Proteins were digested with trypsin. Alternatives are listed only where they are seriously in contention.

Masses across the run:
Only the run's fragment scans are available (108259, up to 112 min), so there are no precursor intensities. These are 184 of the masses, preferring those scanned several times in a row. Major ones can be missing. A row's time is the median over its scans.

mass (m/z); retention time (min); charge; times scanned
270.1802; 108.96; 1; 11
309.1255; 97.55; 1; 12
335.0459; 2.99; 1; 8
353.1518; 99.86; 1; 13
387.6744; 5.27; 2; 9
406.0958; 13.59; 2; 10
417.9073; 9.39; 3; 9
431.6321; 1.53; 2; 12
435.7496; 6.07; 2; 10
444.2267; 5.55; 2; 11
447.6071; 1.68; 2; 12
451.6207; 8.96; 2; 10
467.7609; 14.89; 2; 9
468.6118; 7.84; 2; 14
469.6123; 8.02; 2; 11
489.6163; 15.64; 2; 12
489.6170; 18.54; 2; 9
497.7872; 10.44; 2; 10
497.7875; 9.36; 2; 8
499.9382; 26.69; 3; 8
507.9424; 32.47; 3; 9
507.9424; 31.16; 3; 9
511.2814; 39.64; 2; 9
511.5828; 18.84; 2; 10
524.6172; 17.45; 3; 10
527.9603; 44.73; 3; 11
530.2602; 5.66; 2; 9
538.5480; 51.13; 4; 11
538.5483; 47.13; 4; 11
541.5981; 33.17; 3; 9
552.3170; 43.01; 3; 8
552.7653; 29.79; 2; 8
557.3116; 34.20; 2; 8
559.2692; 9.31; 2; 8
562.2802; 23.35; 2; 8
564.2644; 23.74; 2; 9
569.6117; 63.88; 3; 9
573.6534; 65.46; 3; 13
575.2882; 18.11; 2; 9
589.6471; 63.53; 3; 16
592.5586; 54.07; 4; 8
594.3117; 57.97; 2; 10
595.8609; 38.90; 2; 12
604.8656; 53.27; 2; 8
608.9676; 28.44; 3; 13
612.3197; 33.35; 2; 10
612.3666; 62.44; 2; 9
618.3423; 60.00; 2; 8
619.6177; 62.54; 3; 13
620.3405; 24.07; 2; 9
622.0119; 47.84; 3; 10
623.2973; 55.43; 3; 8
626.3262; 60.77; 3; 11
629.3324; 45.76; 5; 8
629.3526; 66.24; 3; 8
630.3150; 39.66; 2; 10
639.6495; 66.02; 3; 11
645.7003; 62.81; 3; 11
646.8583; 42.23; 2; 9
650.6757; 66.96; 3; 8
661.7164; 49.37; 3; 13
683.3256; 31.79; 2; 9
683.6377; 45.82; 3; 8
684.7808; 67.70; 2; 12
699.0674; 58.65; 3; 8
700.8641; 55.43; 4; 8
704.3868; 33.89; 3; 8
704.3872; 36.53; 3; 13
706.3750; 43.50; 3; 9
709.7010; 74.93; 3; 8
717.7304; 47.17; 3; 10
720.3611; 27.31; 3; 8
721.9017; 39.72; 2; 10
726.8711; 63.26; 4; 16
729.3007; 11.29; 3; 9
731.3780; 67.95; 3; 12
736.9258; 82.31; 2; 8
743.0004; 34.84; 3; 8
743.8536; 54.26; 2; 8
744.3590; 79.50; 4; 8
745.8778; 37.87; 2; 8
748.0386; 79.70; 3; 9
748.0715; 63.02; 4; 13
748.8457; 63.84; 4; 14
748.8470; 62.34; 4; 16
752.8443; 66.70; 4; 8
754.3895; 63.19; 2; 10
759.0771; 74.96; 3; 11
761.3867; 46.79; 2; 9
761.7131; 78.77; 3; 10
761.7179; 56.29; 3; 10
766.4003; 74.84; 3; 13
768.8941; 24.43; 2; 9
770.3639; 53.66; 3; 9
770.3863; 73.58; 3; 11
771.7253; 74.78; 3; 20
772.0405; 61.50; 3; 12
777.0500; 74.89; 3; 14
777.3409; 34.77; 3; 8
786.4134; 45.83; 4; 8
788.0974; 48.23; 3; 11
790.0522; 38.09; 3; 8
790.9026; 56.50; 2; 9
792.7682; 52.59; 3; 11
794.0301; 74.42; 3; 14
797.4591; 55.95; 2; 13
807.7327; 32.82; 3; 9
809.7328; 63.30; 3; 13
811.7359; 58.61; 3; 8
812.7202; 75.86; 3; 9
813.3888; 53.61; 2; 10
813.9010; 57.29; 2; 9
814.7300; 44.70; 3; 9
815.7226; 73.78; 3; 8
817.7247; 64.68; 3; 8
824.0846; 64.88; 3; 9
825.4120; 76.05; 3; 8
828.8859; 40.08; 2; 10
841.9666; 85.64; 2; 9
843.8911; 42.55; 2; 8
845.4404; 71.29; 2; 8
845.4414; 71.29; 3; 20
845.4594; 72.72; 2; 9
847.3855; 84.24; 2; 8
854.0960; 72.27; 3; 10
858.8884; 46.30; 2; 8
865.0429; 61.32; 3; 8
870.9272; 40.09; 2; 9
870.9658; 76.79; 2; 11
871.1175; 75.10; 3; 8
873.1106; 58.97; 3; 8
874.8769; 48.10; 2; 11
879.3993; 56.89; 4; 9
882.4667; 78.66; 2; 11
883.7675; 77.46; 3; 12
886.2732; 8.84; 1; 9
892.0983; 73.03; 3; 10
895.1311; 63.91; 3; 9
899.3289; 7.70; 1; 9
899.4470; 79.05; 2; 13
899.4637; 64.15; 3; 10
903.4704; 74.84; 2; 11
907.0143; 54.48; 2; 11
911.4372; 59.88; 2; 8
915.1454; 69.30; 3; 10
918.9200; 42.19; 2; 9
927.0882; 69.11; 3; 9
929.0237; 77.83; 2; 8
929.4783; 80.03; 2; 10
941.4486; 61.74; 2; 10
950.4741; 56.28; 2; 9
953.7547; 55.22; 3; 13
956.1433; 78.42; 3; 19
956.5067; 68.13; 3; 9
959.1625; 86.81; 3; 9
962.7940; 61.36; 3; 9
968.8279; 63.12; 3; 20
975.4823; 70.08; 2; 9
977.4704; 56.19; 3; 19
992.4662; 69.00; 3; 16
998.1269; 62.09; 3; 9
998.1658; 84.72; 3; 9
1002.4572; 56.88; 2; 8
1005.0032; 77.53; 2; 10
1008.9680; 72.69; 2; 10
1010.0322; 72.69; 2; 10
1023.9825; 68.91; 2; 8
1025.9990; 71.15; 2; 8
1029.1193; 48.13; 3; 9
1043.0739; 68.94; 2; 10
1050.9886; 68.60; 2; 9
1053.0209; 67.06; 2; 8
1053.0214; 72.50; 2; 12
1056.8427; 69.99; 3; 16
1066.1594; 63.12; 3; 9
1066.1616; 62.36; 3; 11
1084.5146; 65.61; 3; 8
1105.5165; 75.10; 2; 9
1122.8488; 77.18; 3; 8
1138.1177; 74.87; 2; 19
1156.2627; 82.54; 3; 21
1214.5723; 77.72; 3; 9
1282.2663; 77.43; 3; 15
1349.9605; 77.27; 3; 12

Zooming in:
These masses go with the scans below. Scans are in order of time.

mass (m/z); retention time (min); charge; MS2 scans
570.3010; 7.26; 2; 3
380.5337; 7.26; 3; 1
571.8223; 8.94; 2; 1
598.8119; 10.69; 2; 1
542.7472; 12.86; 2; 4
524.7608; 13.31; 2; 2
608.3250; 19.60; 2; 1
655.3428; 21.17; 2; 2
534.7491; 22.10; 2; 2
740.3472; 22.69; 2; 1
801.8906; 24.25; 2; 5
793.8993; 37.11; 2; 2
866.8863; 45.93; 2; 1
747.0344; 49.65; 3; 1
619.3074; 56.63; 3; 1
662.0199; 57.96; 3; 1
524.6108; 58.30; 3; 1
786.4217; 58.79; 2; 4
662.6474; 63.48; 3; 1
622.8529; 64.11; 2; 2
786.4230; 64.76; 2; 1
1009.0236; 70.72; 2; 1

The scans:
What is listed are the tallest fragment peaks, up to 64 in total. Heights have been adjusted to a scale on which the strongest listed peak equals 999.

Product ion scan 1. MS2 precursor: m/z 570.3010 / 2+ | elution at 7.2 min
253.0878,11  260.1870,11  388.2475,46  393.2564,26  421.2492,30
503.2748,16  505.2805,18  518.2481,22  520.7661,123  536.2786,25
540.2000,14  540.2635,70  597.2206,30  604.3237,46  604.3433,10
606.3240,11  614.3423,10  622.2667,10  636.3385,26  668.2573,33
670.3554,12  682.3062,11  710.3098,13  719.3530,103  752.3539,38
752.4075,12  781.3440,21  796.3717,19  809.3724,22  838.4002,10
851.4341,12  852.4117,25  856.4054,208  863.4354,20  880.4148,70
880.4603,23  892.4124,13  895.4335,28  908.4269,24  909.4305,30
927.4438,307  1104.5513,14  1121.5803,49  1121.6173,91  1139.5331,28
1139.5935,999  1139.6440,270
Identified fragments:
- y(4), 388.2475
- y(5) +D, 503.2748
- y(6) +T, 604.3237
- y(7) +D, 719.3530
- y(8) +H, 856.4054
- y(9) +A, 927.4438
- y(10)^2 +L, 520.7661
- b(4), 421.2492
- b(5) +D, 536.2786
- b(7) +TD, 752.3539
- b(8) +G, 809.3724
- b(9) +A, 880.4148
- y(8)-H2O, 838.4002
- y(9)-H2O, 909.4305
- a(4), 393.2564
- a(9), 852.4117
- p, 1139.5935
Candidate: VLAHDTDGALK, 99%

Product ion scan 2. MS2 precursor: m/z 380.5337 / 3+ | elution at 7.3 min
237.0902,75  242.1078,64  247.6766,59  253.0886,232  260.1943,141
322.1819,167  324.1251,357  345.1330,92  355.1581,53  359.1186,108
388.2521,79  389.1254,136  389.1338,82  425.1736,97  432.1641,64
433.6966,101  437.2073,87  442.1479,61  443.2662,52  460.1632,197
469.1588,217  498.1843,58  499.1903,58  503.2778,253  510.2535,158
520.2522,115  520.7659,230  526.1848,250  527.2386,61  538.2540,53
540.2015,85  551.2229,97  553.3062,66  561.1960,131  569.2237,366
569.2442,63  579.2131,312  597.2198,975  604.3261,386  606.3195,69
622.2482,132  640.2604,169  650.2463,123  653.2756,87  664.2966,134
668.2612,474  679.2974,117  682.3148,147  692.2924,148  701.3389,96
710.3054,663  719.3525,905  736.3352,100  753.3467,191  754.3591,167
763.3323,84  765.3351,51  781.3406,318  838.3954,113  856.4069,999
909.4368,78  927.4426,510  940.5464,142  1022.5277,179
Same neutral mass as scan 1, at another charge and at about the same time. Recurring here: scan 1's y(4), y(5), y(6), y(7), y(8), y(9) and y(10)^2.
Identified fragments:
- y(2) +LK, 260.1943
- y(4) +GA, 388.2521
- y(5) +D, 503.2778
- y(6) +T, 604.3261
- y(7) +D, 719.3525
- y(8) +H, 856.4069
- y(9) +A, 927.4426
- y(10)^2 +L, 520.7659
- y(7)-H2O, 701.3389
- y(8)-H2O, 838.3954
- y(9)-H2O, 909.4368
- internal-LAH, 322.1819
- internal-AHD, 324.1251
- internal-DTDG, 389.1254
- internal-AHDT, 425.1736
- internal-LAHD, 437.2073
Candidate: VLAHDTDGALK, 99%

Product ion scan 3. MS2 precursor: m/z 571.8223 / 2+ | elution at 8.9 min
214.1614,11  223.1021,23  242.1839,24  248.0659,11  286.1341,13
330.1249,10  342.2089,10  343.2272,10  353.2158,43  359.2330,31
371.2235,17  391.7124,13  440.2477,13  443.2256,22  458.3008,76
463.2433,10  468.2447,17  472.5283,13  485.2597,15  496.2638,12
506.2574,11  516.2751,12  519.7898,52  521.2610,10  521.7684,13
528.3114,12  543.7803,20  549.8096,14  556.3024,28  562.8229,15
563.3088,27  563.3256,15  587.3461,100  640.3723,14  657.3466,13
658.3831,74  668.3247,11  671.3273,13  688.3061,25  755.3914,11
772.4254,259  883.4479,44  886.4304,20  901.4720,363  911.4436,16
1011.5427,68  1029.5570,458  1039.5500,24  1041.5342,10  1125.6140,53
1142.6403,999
Identified fragments:
- y(3) +LAR, 359.2330
- y(4) +V, 458.3008
- y(5) +E, 587.3461
- y(6) +A, 658.3831
- y(7) +N, 772.4254
- y(8) +E, 901.4720
- y(9) +K, 1029.5570
- b(2) +IK, 242.1839
- b(3) +E, 371.2235
- b(4) +N, 485.2597
- b(5) +A, 556.3024
- y(3)-NH3, 342.2089
- y(6)-H2O, 640.3723
- y(7)-NH3, 755.3914
- y(8)-H2O, 883.4479
- y(9)-H2O, 1011.5427
- b(3)-H2O, 353.2158
- b(4)-NH3, 468.2447
- b(6)-NH3, 668.3247
- b(8)-H2O^2, 440.2477
- a(3), 343.2272
- a(5), 528.3114
- p-H2O^2, 562.8229
- p-NH3^2, 563.3088
- p, 1142.6403
- p-H2O^2 13C, 563.3256
Candidate: IKENAEVLAR, 99%

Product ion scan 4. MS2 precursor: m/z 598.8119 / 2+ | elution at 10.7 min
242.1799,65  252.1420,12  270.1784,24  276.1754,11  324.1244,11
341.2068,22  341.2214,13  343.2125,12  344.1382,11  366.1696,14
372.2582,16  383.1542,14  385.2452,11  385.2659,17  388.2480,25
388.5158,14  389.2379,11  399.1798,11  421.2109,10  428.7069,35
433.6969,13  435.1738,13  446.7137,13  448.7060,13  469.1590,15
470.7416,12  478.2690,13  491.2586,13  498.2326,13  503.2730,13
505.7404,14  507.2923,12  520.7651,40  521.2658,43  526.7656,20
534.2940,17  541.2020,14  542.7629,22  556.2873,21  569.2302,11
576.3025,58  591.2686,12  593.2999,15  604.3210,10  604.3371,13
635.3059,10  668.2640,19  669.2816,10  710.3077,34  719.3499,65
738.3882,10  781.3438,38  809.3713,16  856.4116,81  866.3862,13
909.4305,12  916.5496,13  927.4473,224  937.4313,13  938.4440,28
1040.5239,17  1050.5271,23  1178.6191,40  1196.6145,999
Against scan 1, this peptide measures about 57.02 Da heavier. The peaks in common include scan 1's y(4), y(5), y(6), y(7), y(8), y(9) and y(10)^2. Shifted by that mass: that scan's b(4) to 478.2690, b(5) to 593.2999, b(7) to 809.3713, b(8) to 866.3862, b(9) to 937.4313.
Identified fragments:
- y(4), 388.2480
- y(5) +D, 503.2730
- y(5)^2, 252.1420
- y(6) +T, 604.3371
- y(7) +D, 719.3499
- y(8) +H, 856.4116
- y(8)^2, 428.7069
- y(9) +A, 927.4473
- y(10) +L, 1040.5239
- y(10)^2, 520.7651
- b(2) +(+57.02)-VL, 270.1784
- b(3) +A, 341.2214
- b(4) +H, 478.2690
- b(5) +D, 593.2999
- b(7) +TD, 809.3713
- b(8) +G, 866.3862
- b(8)^2, 433.6969
- b(9) +A, 937.4313
- b(10) +L, 1050.5271
- y(9)-H2O, 909.4305
- a(2), 242.1799
- p, 1196.6145
- internal-AHD, 324.1244
- y(10)^2 13C, 521.2658
Candidate: (+57.02)-VLAHDTDGALK, 80%

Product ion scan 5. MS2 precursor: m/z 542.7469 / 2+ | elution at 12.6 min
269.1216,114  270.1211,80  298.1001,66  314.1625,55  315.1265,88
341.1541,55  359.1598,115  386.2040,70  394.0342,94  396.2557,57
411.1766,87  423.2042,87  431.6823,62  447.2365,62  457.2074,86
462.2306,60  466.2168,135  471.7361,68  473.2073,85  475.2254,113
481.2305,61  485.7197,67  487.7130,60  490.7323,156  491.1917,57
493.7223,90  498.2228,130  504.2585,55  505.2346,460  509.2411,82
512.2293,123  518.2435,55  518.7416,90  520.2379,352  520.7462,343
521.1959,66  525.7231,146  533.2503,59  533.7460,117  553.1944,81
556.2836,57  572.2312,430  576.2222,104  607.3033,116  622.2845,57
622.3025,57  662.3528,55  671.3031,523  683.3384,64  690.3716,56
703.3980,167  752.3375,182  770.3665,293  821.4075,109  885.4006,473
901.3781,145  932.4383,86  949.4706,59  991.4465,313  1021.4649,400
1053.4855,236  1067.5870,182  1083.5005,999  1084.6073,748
Identified fragments:
- y(3) +M(+15.99)YK, 457.2074
- y(4) +D, 572.2312
- y(5) +V, 671.3031
- y(6) +V, 770.3665
- y(7) +D, 885.4006
- b(3) +AQD, 315.1265
- y(5)-CH4SO, 607.3033
- y(8)-H2O^2, 498.2228
- b(3)-NH3, 298.1001
- p-H2O^2, 533.7460
Candidate: AQDVVDM(+15.99)YK, 99%

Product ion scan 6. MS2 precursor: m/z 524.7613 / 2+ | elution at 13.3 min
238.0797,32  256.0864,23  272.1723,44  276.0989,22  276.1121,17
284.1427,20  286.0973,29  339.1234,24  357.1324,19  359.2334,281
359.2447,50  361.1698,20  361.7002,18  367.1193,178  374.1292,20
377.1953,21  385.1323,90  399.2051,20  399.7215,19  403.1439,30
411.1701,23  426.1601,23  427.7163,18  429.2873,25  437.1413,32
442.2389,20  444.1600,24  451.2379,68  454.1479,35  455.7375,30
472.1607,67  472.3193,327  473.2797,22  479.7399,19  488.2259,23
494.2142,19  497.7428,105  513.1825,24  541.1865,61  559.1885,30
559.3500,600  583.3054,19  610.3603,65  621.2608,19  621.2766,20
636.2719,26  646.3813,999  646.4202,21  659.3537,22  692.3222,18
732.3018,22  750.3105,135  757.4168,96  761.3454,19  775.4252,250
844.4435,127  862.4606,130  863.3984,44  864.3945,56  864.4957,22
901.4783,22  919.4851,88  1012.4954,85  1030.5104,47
Identified fragments:
- y(3) +ALR, 359.2447
- y(4) +L, 472.3193
- y(5) +S, 559.3500
- y(6) +S, 646.3813
- y(7) +E, 775.4252
- y(8) +S, 862.4606
- y(9) +G, 919.4851
- b(4), 403.1439
- b(8), 761.3454
- y(7)-H2O, 757.4168
- y(8)-H2O, 844.4435
- y(9)-H2O, 901.4783
- y(9)-H2O^2, 451.2379
- b(3)-H2O, 256.0864
- b(4)-H2O, 385.1323
- b(5)-H2O, 472.1607
- b(6)-H2O, 559.1885
Candidate: EGSESSLALR, 99%

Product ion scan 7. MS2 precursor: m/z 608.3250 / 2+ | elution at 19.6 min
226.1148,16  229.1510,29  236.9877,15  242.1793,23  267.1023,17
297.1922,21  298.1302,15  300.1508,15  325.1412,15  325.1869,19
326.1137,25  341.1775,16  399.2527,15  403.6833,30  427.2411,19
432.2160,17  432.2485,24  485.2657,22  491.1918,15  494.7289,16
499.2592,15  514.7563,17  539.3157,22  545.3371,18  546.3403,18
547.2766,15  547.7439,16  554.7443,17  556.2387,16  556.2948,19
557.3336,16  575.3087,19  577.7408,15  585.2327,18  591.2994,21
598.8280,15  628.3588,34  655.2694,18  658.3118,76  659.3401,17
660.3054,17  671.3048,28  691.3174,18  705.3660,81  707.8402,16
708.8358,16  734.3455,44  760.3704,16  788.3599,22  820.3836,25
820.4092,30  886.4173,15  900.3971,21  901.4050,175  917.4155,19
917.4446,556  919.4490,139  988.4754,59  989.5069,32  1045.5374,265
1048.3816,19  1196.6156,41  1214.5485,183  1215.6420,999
Identified fragments:
- y(4), 432.2485
- y(5) +I, 545.3371
- y(6) +C(+57.02), 705.3660
- y(8) +PD, 917.4446
- y(9) +K, 1045.5374
- y(9)-NH3^2, 514.7563
- p, 1215.6420
- internal-KPD, 341.1775
Candidate: GIKPDC(+57.02)IISGR, 99%

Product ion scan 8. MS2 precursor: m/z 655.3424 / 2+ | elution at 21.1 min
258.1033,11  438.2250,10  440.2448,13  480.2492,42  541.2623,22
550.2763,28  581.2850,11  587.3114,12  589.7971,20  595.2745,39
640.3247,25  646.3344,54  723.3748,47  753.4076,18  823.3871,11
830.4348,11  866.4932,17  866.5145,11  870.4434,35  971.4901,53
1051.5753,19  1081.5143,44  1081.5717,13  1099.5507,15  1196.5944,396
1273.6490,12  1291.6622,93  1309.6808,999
Identified fragments:
- y(4), 480.2492
- y(5) +D, 595.2745
- y(6) +K, 723.3748
- y(7) +F, 870.4434
- y(8) +T, 971.4901
- y(9) +Q, 1099.5507
- y(9)^2, 550.2763
- y(10) +P, 1196.5944
- b(4), 440.2448
- b(5) +F, 587.3114
- b(7) +KD, 830.4348
- y(9)-H2O, 1081.5143
- y(9)-H2O^2, 541.2623
- y(10)-H2O^2, 589.7971
- p-H2O^2, 646.3344
- p, 1309.6808
Candidate: LPQTFKDYAAR, 99%

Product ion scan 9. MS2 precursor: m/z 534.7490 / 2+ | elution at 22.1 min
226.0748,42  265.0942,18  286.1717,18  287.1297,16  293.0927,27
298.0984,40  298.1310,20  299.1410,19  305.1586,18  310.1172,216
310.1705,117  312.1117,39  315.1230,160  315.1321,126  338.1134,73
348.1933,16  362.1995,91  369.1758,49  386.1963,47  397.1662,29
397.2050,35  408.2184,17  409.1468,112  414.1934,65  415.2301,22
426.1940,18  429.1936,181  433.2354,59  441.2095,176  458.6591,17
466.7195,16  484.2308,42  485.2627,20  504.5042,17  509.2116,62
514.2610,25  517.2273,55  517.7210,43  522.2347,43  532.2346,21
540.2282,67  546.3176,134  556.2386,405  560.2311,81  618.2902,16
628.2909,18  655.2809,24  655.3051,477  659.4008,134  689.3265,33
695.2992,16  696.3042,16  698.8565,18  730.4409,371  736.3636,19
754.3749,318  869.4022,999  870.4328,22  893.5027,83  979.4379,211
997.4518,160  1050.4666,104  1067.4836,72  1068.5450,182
Relative to scan 5, the neutral mass is about 16.00 Da lighter. The peaks in common include that scan's b(3). Shifted by that mass: scan 5's y(3) to 441.2095, y(4) to 556.2386, y(5) to 655.3051, y(6) to 754.3749, y(7) to 869.4022.
Identified fragments:
- y(2) +YK, 310.1705
- y(3) +M, 441.2095
- y(4) +D, 556.2386
- y(5) +V, 655.3051
- y(6) +V, 754.3749
- y(7) +D, 869.4022
- y(8) +Q, 997.4518
- b(3) +AQD, 315.1321
- b(4) +V, 414.1934
- b(6) +VD, 628.2909
- y(6)-H2O, 736.3636
- y(6)-NH3^2, 369.1758
- y(7)-H2O^2, 426.1940
- y(8)-H2O, 979.4379
- b(3)-NH3, 298.0984
- b(4)-NH3, 397.1662
- a(3), 287.1297
- internal-DVVD, 429.1936
Candidate: AQDVVDMYK, 99%

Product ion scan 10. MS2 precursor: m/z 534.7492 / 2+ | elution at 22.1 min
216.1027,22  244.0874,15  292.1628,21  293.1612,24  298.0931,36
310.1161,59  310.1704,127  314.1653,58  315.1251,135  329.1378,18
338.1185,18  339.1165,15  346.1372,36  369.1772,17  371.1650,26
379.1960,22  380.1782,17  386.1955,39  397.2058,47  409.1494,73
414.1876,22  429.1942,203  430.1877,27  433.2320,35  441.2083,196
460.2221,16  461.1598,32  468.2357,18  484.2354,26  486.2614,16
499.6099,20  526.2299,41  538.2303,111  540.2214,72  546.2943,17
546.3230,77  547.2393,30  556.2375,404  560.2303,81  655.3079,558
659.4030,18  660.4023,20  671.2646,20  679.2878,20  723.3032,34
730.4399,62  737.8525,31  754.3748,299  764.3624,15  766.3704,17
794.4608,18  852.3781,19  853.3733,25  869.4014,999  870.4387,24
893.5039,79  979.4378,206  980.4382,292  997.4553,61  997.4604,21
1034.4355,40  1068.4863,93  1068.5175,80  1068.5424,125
Same precursor as scan 9 and at about the same time. Recurring here: that scan's b(4), y(2), y(3), y(4), y(5), y(6), y(7) and y(8).
Identified fragments:
- y(2) +YK, 310.1704
- y(3) +M, 441.2083
- y(4) +D, 556.2375
- y(5) +V, 655.3079
- y(6) +V, 754.3748
- y(7) +D, 869.4014
- y(8) +Q, 997.4604
- b(3) +AQD, 315.1251
- b(4) +V, 414.1876
- y(2)-H2O, 292.1628
- y(4)-H2O, 538.2303
- y(6)-NH3^2, 369.1772
- y(7)-NH3, 852.3781
- y(8)-H2O, 979.4378
- y(8)-NH3, 980.4382
- p-NH3^2, 526.2299
- p, 1068.4863
- internal-VDM, 346.1372
- internal-DVVD, 429.1942
Candidate: AQDVVDMYK, 99%

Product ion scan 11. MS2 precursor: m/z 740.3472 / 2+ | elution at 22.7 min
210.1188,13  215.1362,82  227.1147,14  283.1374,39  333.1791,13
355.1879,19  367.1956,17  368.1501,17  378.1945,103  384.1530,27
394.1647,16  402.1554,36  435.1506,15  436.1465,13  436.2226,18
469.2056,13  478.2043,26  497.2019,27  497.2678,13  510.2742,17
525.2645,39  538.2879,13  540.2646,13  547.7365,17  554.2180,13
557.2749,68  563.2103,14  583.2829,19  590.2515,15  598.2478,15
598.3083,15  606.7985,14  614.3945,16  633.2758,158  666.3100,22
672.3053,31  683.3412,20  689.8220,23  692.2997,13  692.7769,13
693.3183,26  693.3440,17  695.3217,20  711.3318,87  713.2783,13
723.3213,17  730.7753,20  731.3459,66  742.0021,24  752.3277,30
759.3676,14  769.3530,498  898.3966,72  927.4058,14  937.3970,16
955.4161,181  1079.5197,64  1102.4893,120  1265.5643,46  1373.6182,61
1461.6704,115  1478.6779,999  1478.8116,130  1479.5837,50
Identified fragments:
- y(5), 557.2749
- y(6) +D, 672.3053
- y(7) +P, 769.3530
- y(8) +E, 898.3966
- y(9) +G, 955.4161
- y(9)^2, 478.2043
- y(10) +F, 1102.4893
- y(11) +Y, 1265.5643
- y(11)^2, 633.2758
- y(12)^2 +L, 689.8220
- b(2) +TL, 215.1362
- b(3) +Y, 378.1945
- b(4) +F, 525.2645
- b(6) +GE, 711.3318
- y(7)-NH3, 752.3277
- y(9)-H2O, 937.3970
- y(9)-H2O^2, 469.2056
- b(6)-H2O, 693.3183
- p-H2O^2, 731.3459
- internal-YFGE, 497.2019
Candidate: TLYFGEPDSTGHR, 99%

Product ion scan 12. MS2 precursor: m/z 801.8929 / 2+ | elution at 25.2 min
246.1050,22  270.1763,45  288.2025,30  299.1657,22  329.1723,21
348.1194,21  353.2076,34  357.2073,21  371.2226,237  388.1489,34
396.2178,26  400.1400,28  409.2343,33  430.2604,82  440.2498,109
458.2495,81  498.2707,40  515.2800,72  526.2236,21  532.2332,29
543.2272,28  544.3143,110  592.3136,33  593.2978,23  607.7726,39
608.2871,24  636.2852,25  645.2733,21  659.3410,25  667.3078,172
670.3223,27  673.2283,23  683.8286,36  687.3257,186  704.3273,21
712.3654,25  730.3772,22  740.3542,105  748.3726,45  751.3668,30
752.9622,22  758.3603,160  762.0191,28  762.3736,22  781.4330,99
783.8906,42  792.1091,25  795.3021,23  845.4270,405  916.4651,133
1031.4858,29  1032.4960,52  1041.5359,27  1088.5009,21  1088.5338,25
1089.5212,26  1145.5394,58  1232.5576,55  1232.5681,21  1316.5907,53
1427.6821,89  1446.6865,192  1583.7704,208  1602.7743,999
Identified fragments:
- y(2) +IR, 288.2025
- y(5) +NAA, 544.3143
- y(7) +GM(+15.99), 748.3726
- y(8) +P, 845.4270
- y(9) +A, 916.4651
- y(10) +D, 1031.4858
- y(11) +G, 1088.5009
- y(12) +G, 1145.5394
- y(13) +S, 1232.5681
- y(14)^2 +T, 667.3078
- y(15) +L, 1446.6865
- b(3) +GVL, 270.1763
- b(4) +T, 371.2226
- b(5) +S, 458.2495
- b(6) +G, 515.2800
- b(8) +GD, 687.3257
- b(9) +A, 758.3603
- y(13)-H2O^2, 607.7726
- y(14)-NH3, 1316.5907
- b(5)-H2O, 440.2498
- b(9)-H2O, 740.3542
- a(5), 430.2604
- p, 1602.7743
- internal-TSG, 246.1050
Candidate: GVLTSGGDAPGM(+15.99)NAAIR, 98%

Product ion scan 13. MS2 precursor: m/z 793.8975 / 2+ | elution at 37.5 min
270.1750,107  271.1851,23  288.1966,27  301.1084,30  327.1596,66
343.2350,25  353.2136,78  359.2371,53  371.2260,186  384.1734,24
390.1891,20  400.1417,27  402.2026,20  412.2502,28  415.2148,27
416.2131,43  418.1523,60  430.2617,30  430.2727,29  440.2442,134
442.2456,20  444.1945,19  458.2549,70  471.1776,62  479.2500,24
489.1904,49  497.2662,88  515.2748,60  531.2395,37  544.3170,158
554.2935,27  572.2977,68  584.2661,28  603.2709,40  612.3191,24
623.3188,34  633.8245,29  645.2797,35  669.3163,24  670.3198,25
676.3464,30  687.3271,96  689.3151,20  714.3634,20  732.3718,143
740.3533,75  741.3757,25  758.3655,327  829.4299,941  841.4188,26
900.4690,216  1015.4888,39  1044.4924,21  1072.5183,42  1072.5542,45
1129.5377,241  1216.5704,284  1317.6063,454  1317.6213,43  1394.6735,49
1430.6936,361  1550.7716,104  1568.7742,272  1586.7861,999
Against scan 12, the neutral mass is about 15.99 Da lighter. Recurring here: scan 12's b(3), b(4), b(5), b(6), b(8), b(9), y(2) and y(5). Shifted by that mass: scan 12's y(7) to 732.3718, y(8) to 829.4299, y(9) to 900.4690, y(10) to 1015.4888, y(11) to 1072.5183.
Identified fragments:
- y(2) +IR, 288.1966
- y(3) +A, 359.2371
- y(4) +A, 430.2727
- y(5) +N, 544.3170
- y(7) +GM, 732.3718
- y(8) +P, 829.4299
- y(8)^2, 415.2148
- y(9) +A, 900.4690
- y(10) +D, 1015.4888
- y(11) +G, 1072.5183
- y(12) +G, 1129.5377
- y(13) +S, 1216.5704
- y(14) +T, 1317.6213
- y(15) +L, 1430.6936
- b(3) +GVL, 270.1750
- b(4) +T, 371.2260
- b(5) +S, 458.2549
- b(6) +G, 515.2748
- b(7) +G, 572.2977
- b(8) +D, 687.3271
- b(9) +A, 758.3655
- b(4)-H2O, 353.2136
- b(5)-H2O, 440.2442
- b(6)-H2O, 497.2662
- b(7)-H2O, 554.2935
- b(8)-H2O, 669.3163
- b(9)-H2O, 740.3533
- b(16)-H2O, 1394.6735
- a(5), 430.2617
- p, 1586.7861
Candidate: GVLTSGGDAPGMNAAIR, 99%

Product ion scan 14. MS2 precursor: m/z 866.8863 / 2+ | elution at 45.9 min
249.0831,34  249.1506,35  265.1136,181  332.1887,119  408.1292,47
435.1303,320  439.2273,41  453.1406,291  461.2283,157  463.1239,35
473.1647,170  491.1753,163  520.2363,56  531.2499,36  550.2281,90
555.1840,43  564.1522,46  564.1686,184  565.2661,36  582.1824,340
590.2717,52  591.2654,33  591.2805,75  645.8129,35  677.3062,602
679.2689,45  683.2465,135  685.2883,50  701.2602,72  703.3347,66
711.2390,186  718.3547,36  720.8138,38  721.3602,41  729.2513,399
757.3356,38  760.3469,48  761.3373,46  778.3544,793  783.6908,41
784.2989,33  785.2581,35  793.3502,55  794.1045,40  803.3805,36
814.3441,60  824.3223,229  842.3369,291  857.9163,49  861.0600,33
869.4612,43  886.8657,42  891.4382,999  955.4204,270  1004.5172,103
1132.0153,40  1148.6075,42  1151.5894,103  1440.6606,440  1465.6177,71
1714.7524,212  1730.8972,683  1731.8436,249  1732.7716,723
Identified fragments:
- y(3) +GQK, 332.1887
- y(4) +E, 461.2283
- y(5) +E, 590.2717
- y(6) +S, 677.3062
- y(7) +T, 778.3544
- y(8) +L, 891.4382
- y(9) +I, 1004.5172
- y(10) +F, 1151.5894
- y(12) +C(+57.02)E, 1440.6606
- b(3) +EYC(+57.02), 453.1406
- b(4) +E, 582.1824
- b(5) +F, 729.2513
- b(6) +I, 842.3369
- b(7) +L, 955.4204
- y(7)-H2O, 760.3469
- y(13)-H2O^2, 793.3502
- b(3)-H2O, 435.1303
- b(4)-H2O, 564.1686
- b(5)-H2O, 711.2390
- b(6)-H2O, 824.3223
- a(2), 265.1136
- a(5), 701.2602
- a(6), 814.3441
- p, 1732.7716
- internal-C(+57.02)EFI, 550.2281
Candidate: EYC(+57.02)EFILTSEEGQK, 99%

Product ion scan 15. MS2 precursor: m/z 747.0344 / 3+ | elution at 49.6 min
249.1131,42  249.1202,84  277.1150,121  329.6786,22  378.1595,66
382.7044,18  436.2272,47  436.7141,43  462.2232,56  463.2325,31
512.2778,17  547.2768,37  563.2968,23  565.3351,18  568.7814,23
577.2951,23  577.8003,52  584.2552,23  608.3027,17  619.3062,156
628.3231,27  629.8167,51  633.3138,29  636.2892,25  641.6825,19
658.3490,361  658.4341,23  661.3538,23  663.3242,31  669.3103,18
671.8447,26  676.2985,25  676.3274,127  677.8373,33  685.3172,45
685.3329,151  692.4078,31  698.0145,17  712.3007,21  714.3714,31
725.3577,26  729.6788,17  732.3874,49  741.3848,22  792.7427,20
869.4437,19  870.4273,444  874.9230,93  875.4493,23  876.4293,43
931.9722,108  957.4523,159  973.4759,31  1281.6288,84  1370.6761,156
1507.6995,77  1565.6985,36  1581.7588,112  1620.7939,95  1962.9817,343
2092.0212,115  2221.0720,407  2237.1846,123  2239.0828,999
Identified fragments:
- y(4), 462.2232
- y(6) +PV, 658.3490
- y(6)^2, 329.6786
- y(8) +PD, 870.4273
- y(9) +S, 957.4523
- y(12)^2 +GQE, 636.2892
- y(13) +V, 1370.6761
- y(14) +H, 1507.6995
- y(15) +L, 1620.7939
- y(16)^2 +Q, 874.9230
- y(18) +TL, 1962.9817
- y(19) +E, 2092.0212
- y(19)^3, 698.0145
- b(2) +FE, 277.1150
- b(3) +T, 378.1595
- b(5) +LQ, 619.3062
- b(6) +L, 732.3874
- b(7) +H, 869.4437
- b(10)^2 +VGQ, 577.2951
- b(12)^2 +ES, 685.3329
- b(14) +PD, 1581.7588
- y(18)-NH3^2, 973.4759
- b(6)-H2O, 714.3714
- b(10)-NH3^2, 568.7814
- b(11)-NH3^2, 633.3138
- b(12)-H2O^2, 676.3274
- b(13)-NH3^2, 725.3577
- a(2), 249.1202
- p, 2239.0828
Candidate: FETLQLHVGQESPDPVTDAR, 99%

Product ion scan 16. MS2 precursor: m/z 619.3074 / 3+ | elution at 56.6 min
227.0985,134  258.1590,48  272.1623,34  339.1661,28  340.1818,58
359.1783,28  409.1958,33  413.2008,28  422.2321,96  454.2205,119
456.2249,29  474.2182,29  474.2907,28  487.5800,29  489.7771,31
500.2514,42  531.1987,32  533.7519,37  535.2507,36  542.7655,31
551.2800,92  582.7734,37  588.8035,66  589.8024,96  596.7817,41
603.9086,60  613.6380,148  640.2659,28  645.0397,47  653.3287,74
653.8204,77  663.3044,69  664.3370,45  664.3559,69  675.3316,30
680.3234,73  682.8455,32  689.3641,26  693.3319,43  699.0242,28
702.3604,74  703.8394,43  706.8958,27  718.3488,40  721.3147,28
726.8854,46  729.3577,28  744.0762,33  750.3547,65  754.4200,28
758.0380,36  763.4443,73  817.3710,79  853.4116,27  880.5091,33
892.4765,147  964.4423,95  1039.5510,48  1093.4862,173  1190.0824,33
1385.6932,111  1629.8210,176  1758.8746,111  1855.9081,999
Identified fragments:
- y(3) +FQK, 422.2321
- y(5) +IE, 664.3559
- y(6) +V, 763.4443
- y(7) +E, 892.4765
- y(8) +F, 1039.5510
- y(9)^2 +H, 588.8035
- y(13), 1629.8210
- y(14) +E, 1758.8746
- b(2) +PE, 227.0985
- b(3) +I, 340.1818
- b(5) +NP, 551.2800
- b(6) +E, 680.3234
- b(7) +H, 817.3710
- b(7)^2, 409.1958
- b(8) +F, 964.4423
- b(9) +E, 1093.4862
- b(10)^2 +V, 596.7817
- b(11)^2 +I, 653.3287
- y(11)-NH3, 1385.6932
- y(11)-NH3^2, 693.3319
- y(12)-NH3^2, 750.3547
- b(6)-NH3, 663.3044
- b(8)-NH3^2, 474.2182
- p-NH3^3, 613.6380
- p, 1855.9081
- internal-PEHFE, 640.2659
Candidate: PEINPEHFEVIEFQK, 99%

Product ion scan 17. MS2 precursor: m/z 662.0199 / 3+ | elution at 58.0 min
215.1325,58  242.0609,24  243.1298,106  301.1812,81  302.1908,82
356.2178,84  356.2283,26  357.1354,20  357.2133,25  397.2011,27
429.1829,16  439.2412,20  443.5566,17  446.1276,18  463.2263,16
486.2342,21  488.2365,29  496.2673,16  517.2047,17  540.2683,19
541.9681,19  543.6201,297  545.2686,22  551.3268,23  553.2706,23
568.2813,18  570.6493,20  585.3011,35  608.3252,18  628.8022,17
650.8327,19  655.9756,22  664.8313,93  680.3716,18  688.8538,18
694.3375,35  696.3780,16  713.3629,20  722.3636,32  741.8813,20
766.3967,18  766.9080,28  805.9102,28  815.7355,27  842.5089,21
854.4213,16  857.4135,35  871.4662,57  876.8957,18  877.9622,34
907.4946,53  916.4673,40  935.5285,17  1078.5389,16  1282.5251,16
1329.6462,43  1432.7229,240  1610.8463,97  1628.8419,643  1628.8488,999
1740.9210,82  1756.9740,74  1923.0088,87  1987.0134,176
Identified fragments:
- y(3) +PGK, 301.1812
- y(5) +LH, 551.3268
- y(6) +E, 680.3716
- y(8) +NI, 907.4946
- y(13), 1432.7229
- y(14)^2 +V, 766.3967
- y(15) +P, 1628.8488
- y(15)^3, 543.6201
- y(16)^2 +I, 871.4662
- b(2) +EL, 243.1298
- b(3) +I, 356.2178
- y(15)-H2O, 1610.8463
- y(15)-H2O^2, 805.9102
- internal-PVGTM, 486.2342
- internal-PVGTMV, 585.3011
Candidate: ELIPVGTMVHNIELHPGK, 90%

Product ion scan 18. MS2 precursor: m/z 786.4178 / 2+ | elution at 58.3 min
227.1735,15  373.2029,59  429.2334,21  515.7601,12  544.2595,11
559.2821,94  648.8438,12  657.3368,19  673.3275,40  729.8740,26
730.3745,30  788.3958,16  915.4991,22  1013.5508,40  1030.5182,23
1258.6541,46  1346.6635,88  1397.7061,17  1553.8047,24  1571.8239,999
Identified fragments:
- y(3) +PEK, 373.2029
- y(4) +W, 559.2821
- y(7) +KLD, 915.4991
- y(8) +D, 1030.5182
- y(8)^2, 515.7601
- y(10) +DL, 1258.6541
- y(11)^2 +S, 673.3275
- y(12)^2 +L, 729.8740
- b(2) +LL, 227.1735
- b(4) +SD, 429.2334
- b(6) +LD, 657.3368
- b(9) +KLD, 1013.5508
- b(11)^2 +WP, 648.8438
- p, 1571.8239
- y(12)^2 13C, 730.3745
Candidate: LLSDLDKLDWPEK, 99%

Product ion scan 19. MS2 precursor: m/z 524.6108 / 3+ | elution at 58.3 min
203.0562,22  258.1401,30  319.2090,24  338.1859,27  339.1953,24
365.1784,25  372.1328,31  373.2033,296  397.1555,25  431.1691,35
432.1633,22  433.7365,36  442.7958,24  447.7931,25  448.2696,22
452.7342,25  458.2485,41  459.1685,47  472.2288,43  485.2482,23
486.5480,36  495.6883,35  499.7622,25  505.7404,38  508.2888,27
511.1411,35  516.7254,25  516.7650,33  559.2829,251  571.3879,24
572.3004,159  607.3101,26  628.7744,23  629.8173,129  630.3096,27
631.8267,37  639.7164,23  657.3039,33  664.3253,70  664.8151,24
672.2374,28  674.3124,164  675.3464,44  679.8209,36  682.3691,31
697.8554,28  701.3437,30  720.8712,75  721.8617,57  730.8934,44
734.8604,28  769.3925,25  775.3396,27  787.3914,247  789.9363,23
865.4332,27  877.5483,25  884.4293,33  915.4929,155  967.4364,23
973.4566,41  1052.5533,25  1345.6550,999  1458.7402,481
The same neutral mass as scan 18, at another charge and at about the same time. The peaks in common include scan 18's y(3), y(4) and y(7).
Identified fragments:
- y(3) +PEK, 373.2033
- y(4) +W, 559.2829
- y(5) +D, 674.3124
- y(6) +L, 787.3914
- y(7) +K, 915.4929
- y(7)^2, 458.2485
- y(9)^2 +LD, 572.3004
- y(10)^2 +D, 629.8173
- y(11) +S, 1345.6550
- y(12) +L, 1458.7402
- y(2)-H2O, 258.1401
- y(6)-H2O, 769.3925
- y(11)-H2O^2, 664.3253
- y(11)-NH3^2, 664.8151
- y(12)-H2O^2, 720.8712
Candidate: LLSDLDKLDWPEK, 99%

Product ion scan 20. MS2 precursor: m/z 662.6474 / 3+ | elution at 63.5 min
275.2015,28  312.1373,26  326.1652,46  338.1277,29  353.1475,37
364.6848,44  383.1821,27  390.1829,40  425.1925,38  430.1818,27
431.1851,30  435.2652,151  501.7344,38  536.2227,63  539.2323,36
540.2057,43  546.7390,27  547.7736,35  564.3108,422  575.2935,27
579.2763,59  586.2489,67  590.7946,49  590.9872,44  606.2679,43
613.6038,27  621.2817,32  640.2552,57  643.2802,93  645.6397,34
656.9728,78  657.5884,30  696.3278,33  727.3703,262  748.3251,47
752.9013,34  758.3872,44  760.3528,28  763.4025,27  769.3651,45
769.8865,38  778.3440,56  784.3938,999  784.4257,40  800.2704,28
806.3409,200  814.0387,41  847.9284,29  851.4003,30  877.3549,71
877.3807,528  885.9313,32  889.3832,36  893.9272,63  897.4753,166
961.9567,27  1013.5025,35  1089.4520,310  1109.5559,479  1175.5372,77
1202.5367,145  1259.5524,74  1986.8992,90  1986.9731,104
Identified fragments:
- y(3) +FLR, 435.2652
- y(4) +E, 564.3108
- y(5) +Y, 727.3703
- y(6) +G, 784.3938
- y(7) +L, 897.4753
- y(9) +PD, 1109.5559
- y(10)^2 +A, 590.7946
- y(13)^2 +HGY, 769.3651
- b(5), 586.2489
- b(6) +G, 643.2802
- b(7) +Y, 806.3409
- b(8) +A, 877.3807
- b(10) +PD, 1089.4520
- b(11) +L, 1202.5367
- b(12) +G, 1259.5524
- y(13)-H2O^2, 760.3528
- b(4)-H2O, 431.1851
- b(8)-H2O^2, 430.1818
- b(10)-H2O^2, 536.2227
- b(12)-H2O^2, 621.2817
- a(7), 778.3440
- p-NH3^3, 656.9728
Candidate: AETFHGYAPDLGYEFLR, 99%

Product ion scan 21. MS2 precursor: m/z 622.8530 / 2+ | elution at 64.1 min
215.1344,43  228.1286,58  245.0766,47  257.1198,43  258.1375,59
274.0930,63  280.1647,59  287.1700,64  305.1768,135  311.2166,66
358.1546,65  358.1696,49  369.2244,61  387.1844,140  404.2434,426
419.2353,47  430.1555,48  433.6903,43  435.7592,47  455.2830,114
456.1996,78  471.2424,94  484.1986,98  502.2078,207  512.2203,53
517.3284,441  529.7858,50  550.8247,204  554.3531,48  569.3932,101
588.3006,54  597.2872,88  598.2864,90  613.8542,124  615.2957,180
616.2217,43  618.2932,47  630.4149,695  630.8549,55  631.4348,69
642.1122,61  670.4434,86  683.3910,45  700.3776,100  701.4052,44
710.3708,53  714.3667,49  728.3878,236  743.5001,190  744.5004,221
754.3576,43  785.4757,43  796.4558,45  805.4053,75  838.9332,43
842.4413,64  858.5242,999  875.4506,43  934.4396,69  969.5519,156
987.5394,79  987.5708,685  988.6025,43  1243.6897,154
Identified fragments:
- y(4), 517.3284
- y(5) +I, 630.4149
- y(7) +EV, 858.5242
- y(8) +E, 987.5708
- b(3) +EKE, 387.1844
- b(5) +EV, 615.2957
- b(6) +I, 728.3878
- y(8)-H2O, 969.5519
- b(5)-H2O, 597.2872
- b(6)-H2O, 710.3708
- p-H2O^2, 613.8542
- internal-EEVI, 471.2424
Candidate: EKEEVIKELK, 65%

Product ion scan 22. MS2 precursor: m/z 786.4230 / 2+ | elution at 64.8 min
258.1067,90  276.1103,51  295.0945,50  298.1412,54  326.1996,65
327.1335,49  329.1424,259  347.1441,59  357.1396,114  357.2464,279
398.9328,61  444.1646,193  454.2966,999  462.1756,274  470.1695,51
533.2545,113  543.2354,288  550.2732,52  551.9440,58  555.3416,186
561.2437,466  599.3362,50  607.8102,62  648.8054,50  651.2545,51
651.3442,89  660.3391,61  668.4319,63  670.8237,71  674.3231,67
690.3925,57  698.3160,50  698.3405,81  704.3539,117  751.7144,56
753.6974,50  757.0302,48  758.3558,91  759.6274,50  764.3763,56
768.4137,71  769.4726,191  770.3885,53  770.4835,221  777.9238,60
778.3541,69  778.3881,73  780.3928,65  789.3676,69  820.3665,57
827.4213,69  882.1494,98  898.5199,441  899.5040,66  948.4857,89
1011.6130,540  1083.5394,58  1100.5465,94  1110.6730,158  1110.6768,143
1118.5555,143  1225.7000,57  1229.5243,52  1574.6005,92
Identified fragments:
- y(3) +PIK, 357.2464
- y(4) +P, 454.2966
- y(5) +T, 555.3416
- y(6) +L, 668.4319
- y(7) +T, 769.4726
- y(8) +E, 898.5199
- y(9) +L, 1011.6130
- y(10) +V, 1110.6768
- y(11) +D, 1225.7000
- b(5), 462.1756
- b(6) +V, 561.2437
- b(7) +L, 674.3231
- b(11), 1118.5555
- y(13)-H2O^2, 690.3925
- b(3)-H2O, 258.1067
- b(4)-H2O, 329.1424
- b(5)-H2O, 444.1646
- b(6)-H2O, 543.2354
- b(11)-H2O, 1100.5465
- a(6), 533.2545
- p-NH3^2, 777.9238
Candidate: SSTADVLETLTPPIK, 99%

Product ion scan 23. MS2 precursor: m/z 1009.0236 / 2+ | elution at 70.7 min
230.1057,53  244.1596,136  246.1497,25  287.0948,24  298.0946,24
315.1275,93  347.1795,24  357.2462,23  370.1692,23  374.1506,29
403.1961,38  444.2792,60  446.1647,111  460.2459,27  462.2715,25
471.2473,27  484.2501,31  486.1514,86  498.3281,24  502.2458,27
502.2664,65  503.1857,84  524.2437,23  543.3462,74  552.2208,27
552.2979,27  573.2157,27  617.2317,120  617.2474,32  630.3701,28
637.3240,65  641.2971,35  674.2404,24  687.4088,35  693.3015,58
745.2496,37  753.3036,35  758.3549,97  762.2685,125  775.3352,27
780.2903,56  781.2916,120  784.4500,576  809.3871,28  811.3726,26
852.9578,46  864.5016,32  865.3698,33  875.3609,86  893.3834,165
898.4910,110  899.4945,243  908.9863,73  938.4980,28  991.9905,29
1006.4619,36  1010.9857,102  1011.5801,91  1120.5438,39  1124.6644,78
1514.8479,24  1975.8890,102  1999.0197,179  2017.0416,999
Identified fragments:
- y(2) +PK, 244.1596
- y(3) +I, 357.2462
- y(4) +S, 444.2792
- y(5) +V, 543.3462
- y(6) +S, 630.3701
- y(7) +G, 687.4088
- y(8) +P, 784.4500
- y(9) +N, 898.4910
- y(10) +L, 1011.5801
- y(11) +L, 1124.6644
- y(14) +NYI, 1514.8479
- y(17)^2 +NMG, 908.9863
- b(3) +AEN, 315.1275
- b(4) +M, 446.1647
- b(5) +G, 503.1857
- b(6) +N, 617.2317
- b(7) +Y, 780.2903
- b(8) +I, 893.3834
- b(9) +L, 1006.4619
- b(7)-H2O, 762.2685
- b(8)-H2O, 875.3609
- p, 2017.0416
Candidate: AENMGNYILLNPGSVSIPK, 99%

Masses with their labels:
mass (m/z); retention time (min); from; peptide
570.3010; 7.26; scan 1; VLAHDTDGALK
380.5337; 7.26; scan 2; VLAHDTDGALK
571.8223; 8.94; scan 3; IKENAEVLAR
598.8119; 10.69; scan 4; (+57.02)-VLAHDTDGALK (uncertain)
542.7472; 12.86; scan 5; AQDVVDM(+15.99)YK
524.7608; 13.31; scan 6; EGSESSLALR
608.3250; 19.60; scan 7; GIKPDC(+57.02)IISGR
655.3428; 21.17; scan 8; LPQTFKDYAAR
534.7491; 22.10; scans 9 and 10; AQDVVDMYK
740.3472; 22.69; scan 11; TLYFGEPDSTGHR
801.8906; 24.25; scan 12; GVLTSGGDAPGM(+15.99)NAAIR
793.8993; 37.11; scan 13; GVLTSGGDAPGMNAAIR
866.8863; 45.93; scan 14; EYC(+57.02)EFILTSEEGQK
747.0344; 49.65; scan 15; FETLQLHVGQESPDPVTDAR
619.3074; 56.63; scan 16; PEINPEHFEVIEFQK
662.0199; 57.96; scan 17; ELIPVGTMVHNIELHPGK
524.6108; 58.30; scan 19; LLSDLDKLDWPEK
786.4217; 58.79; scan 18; LLSDLDKLDWPEK
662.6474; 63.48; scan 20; AETFHGYAPDLGYEFLR
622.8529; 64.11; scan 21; EKEEVIKELK (uncertain)
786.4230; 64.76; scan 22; SSTADVLETLTPPIK
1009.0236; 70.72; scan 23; AENMGNYILLNPGSVSIPK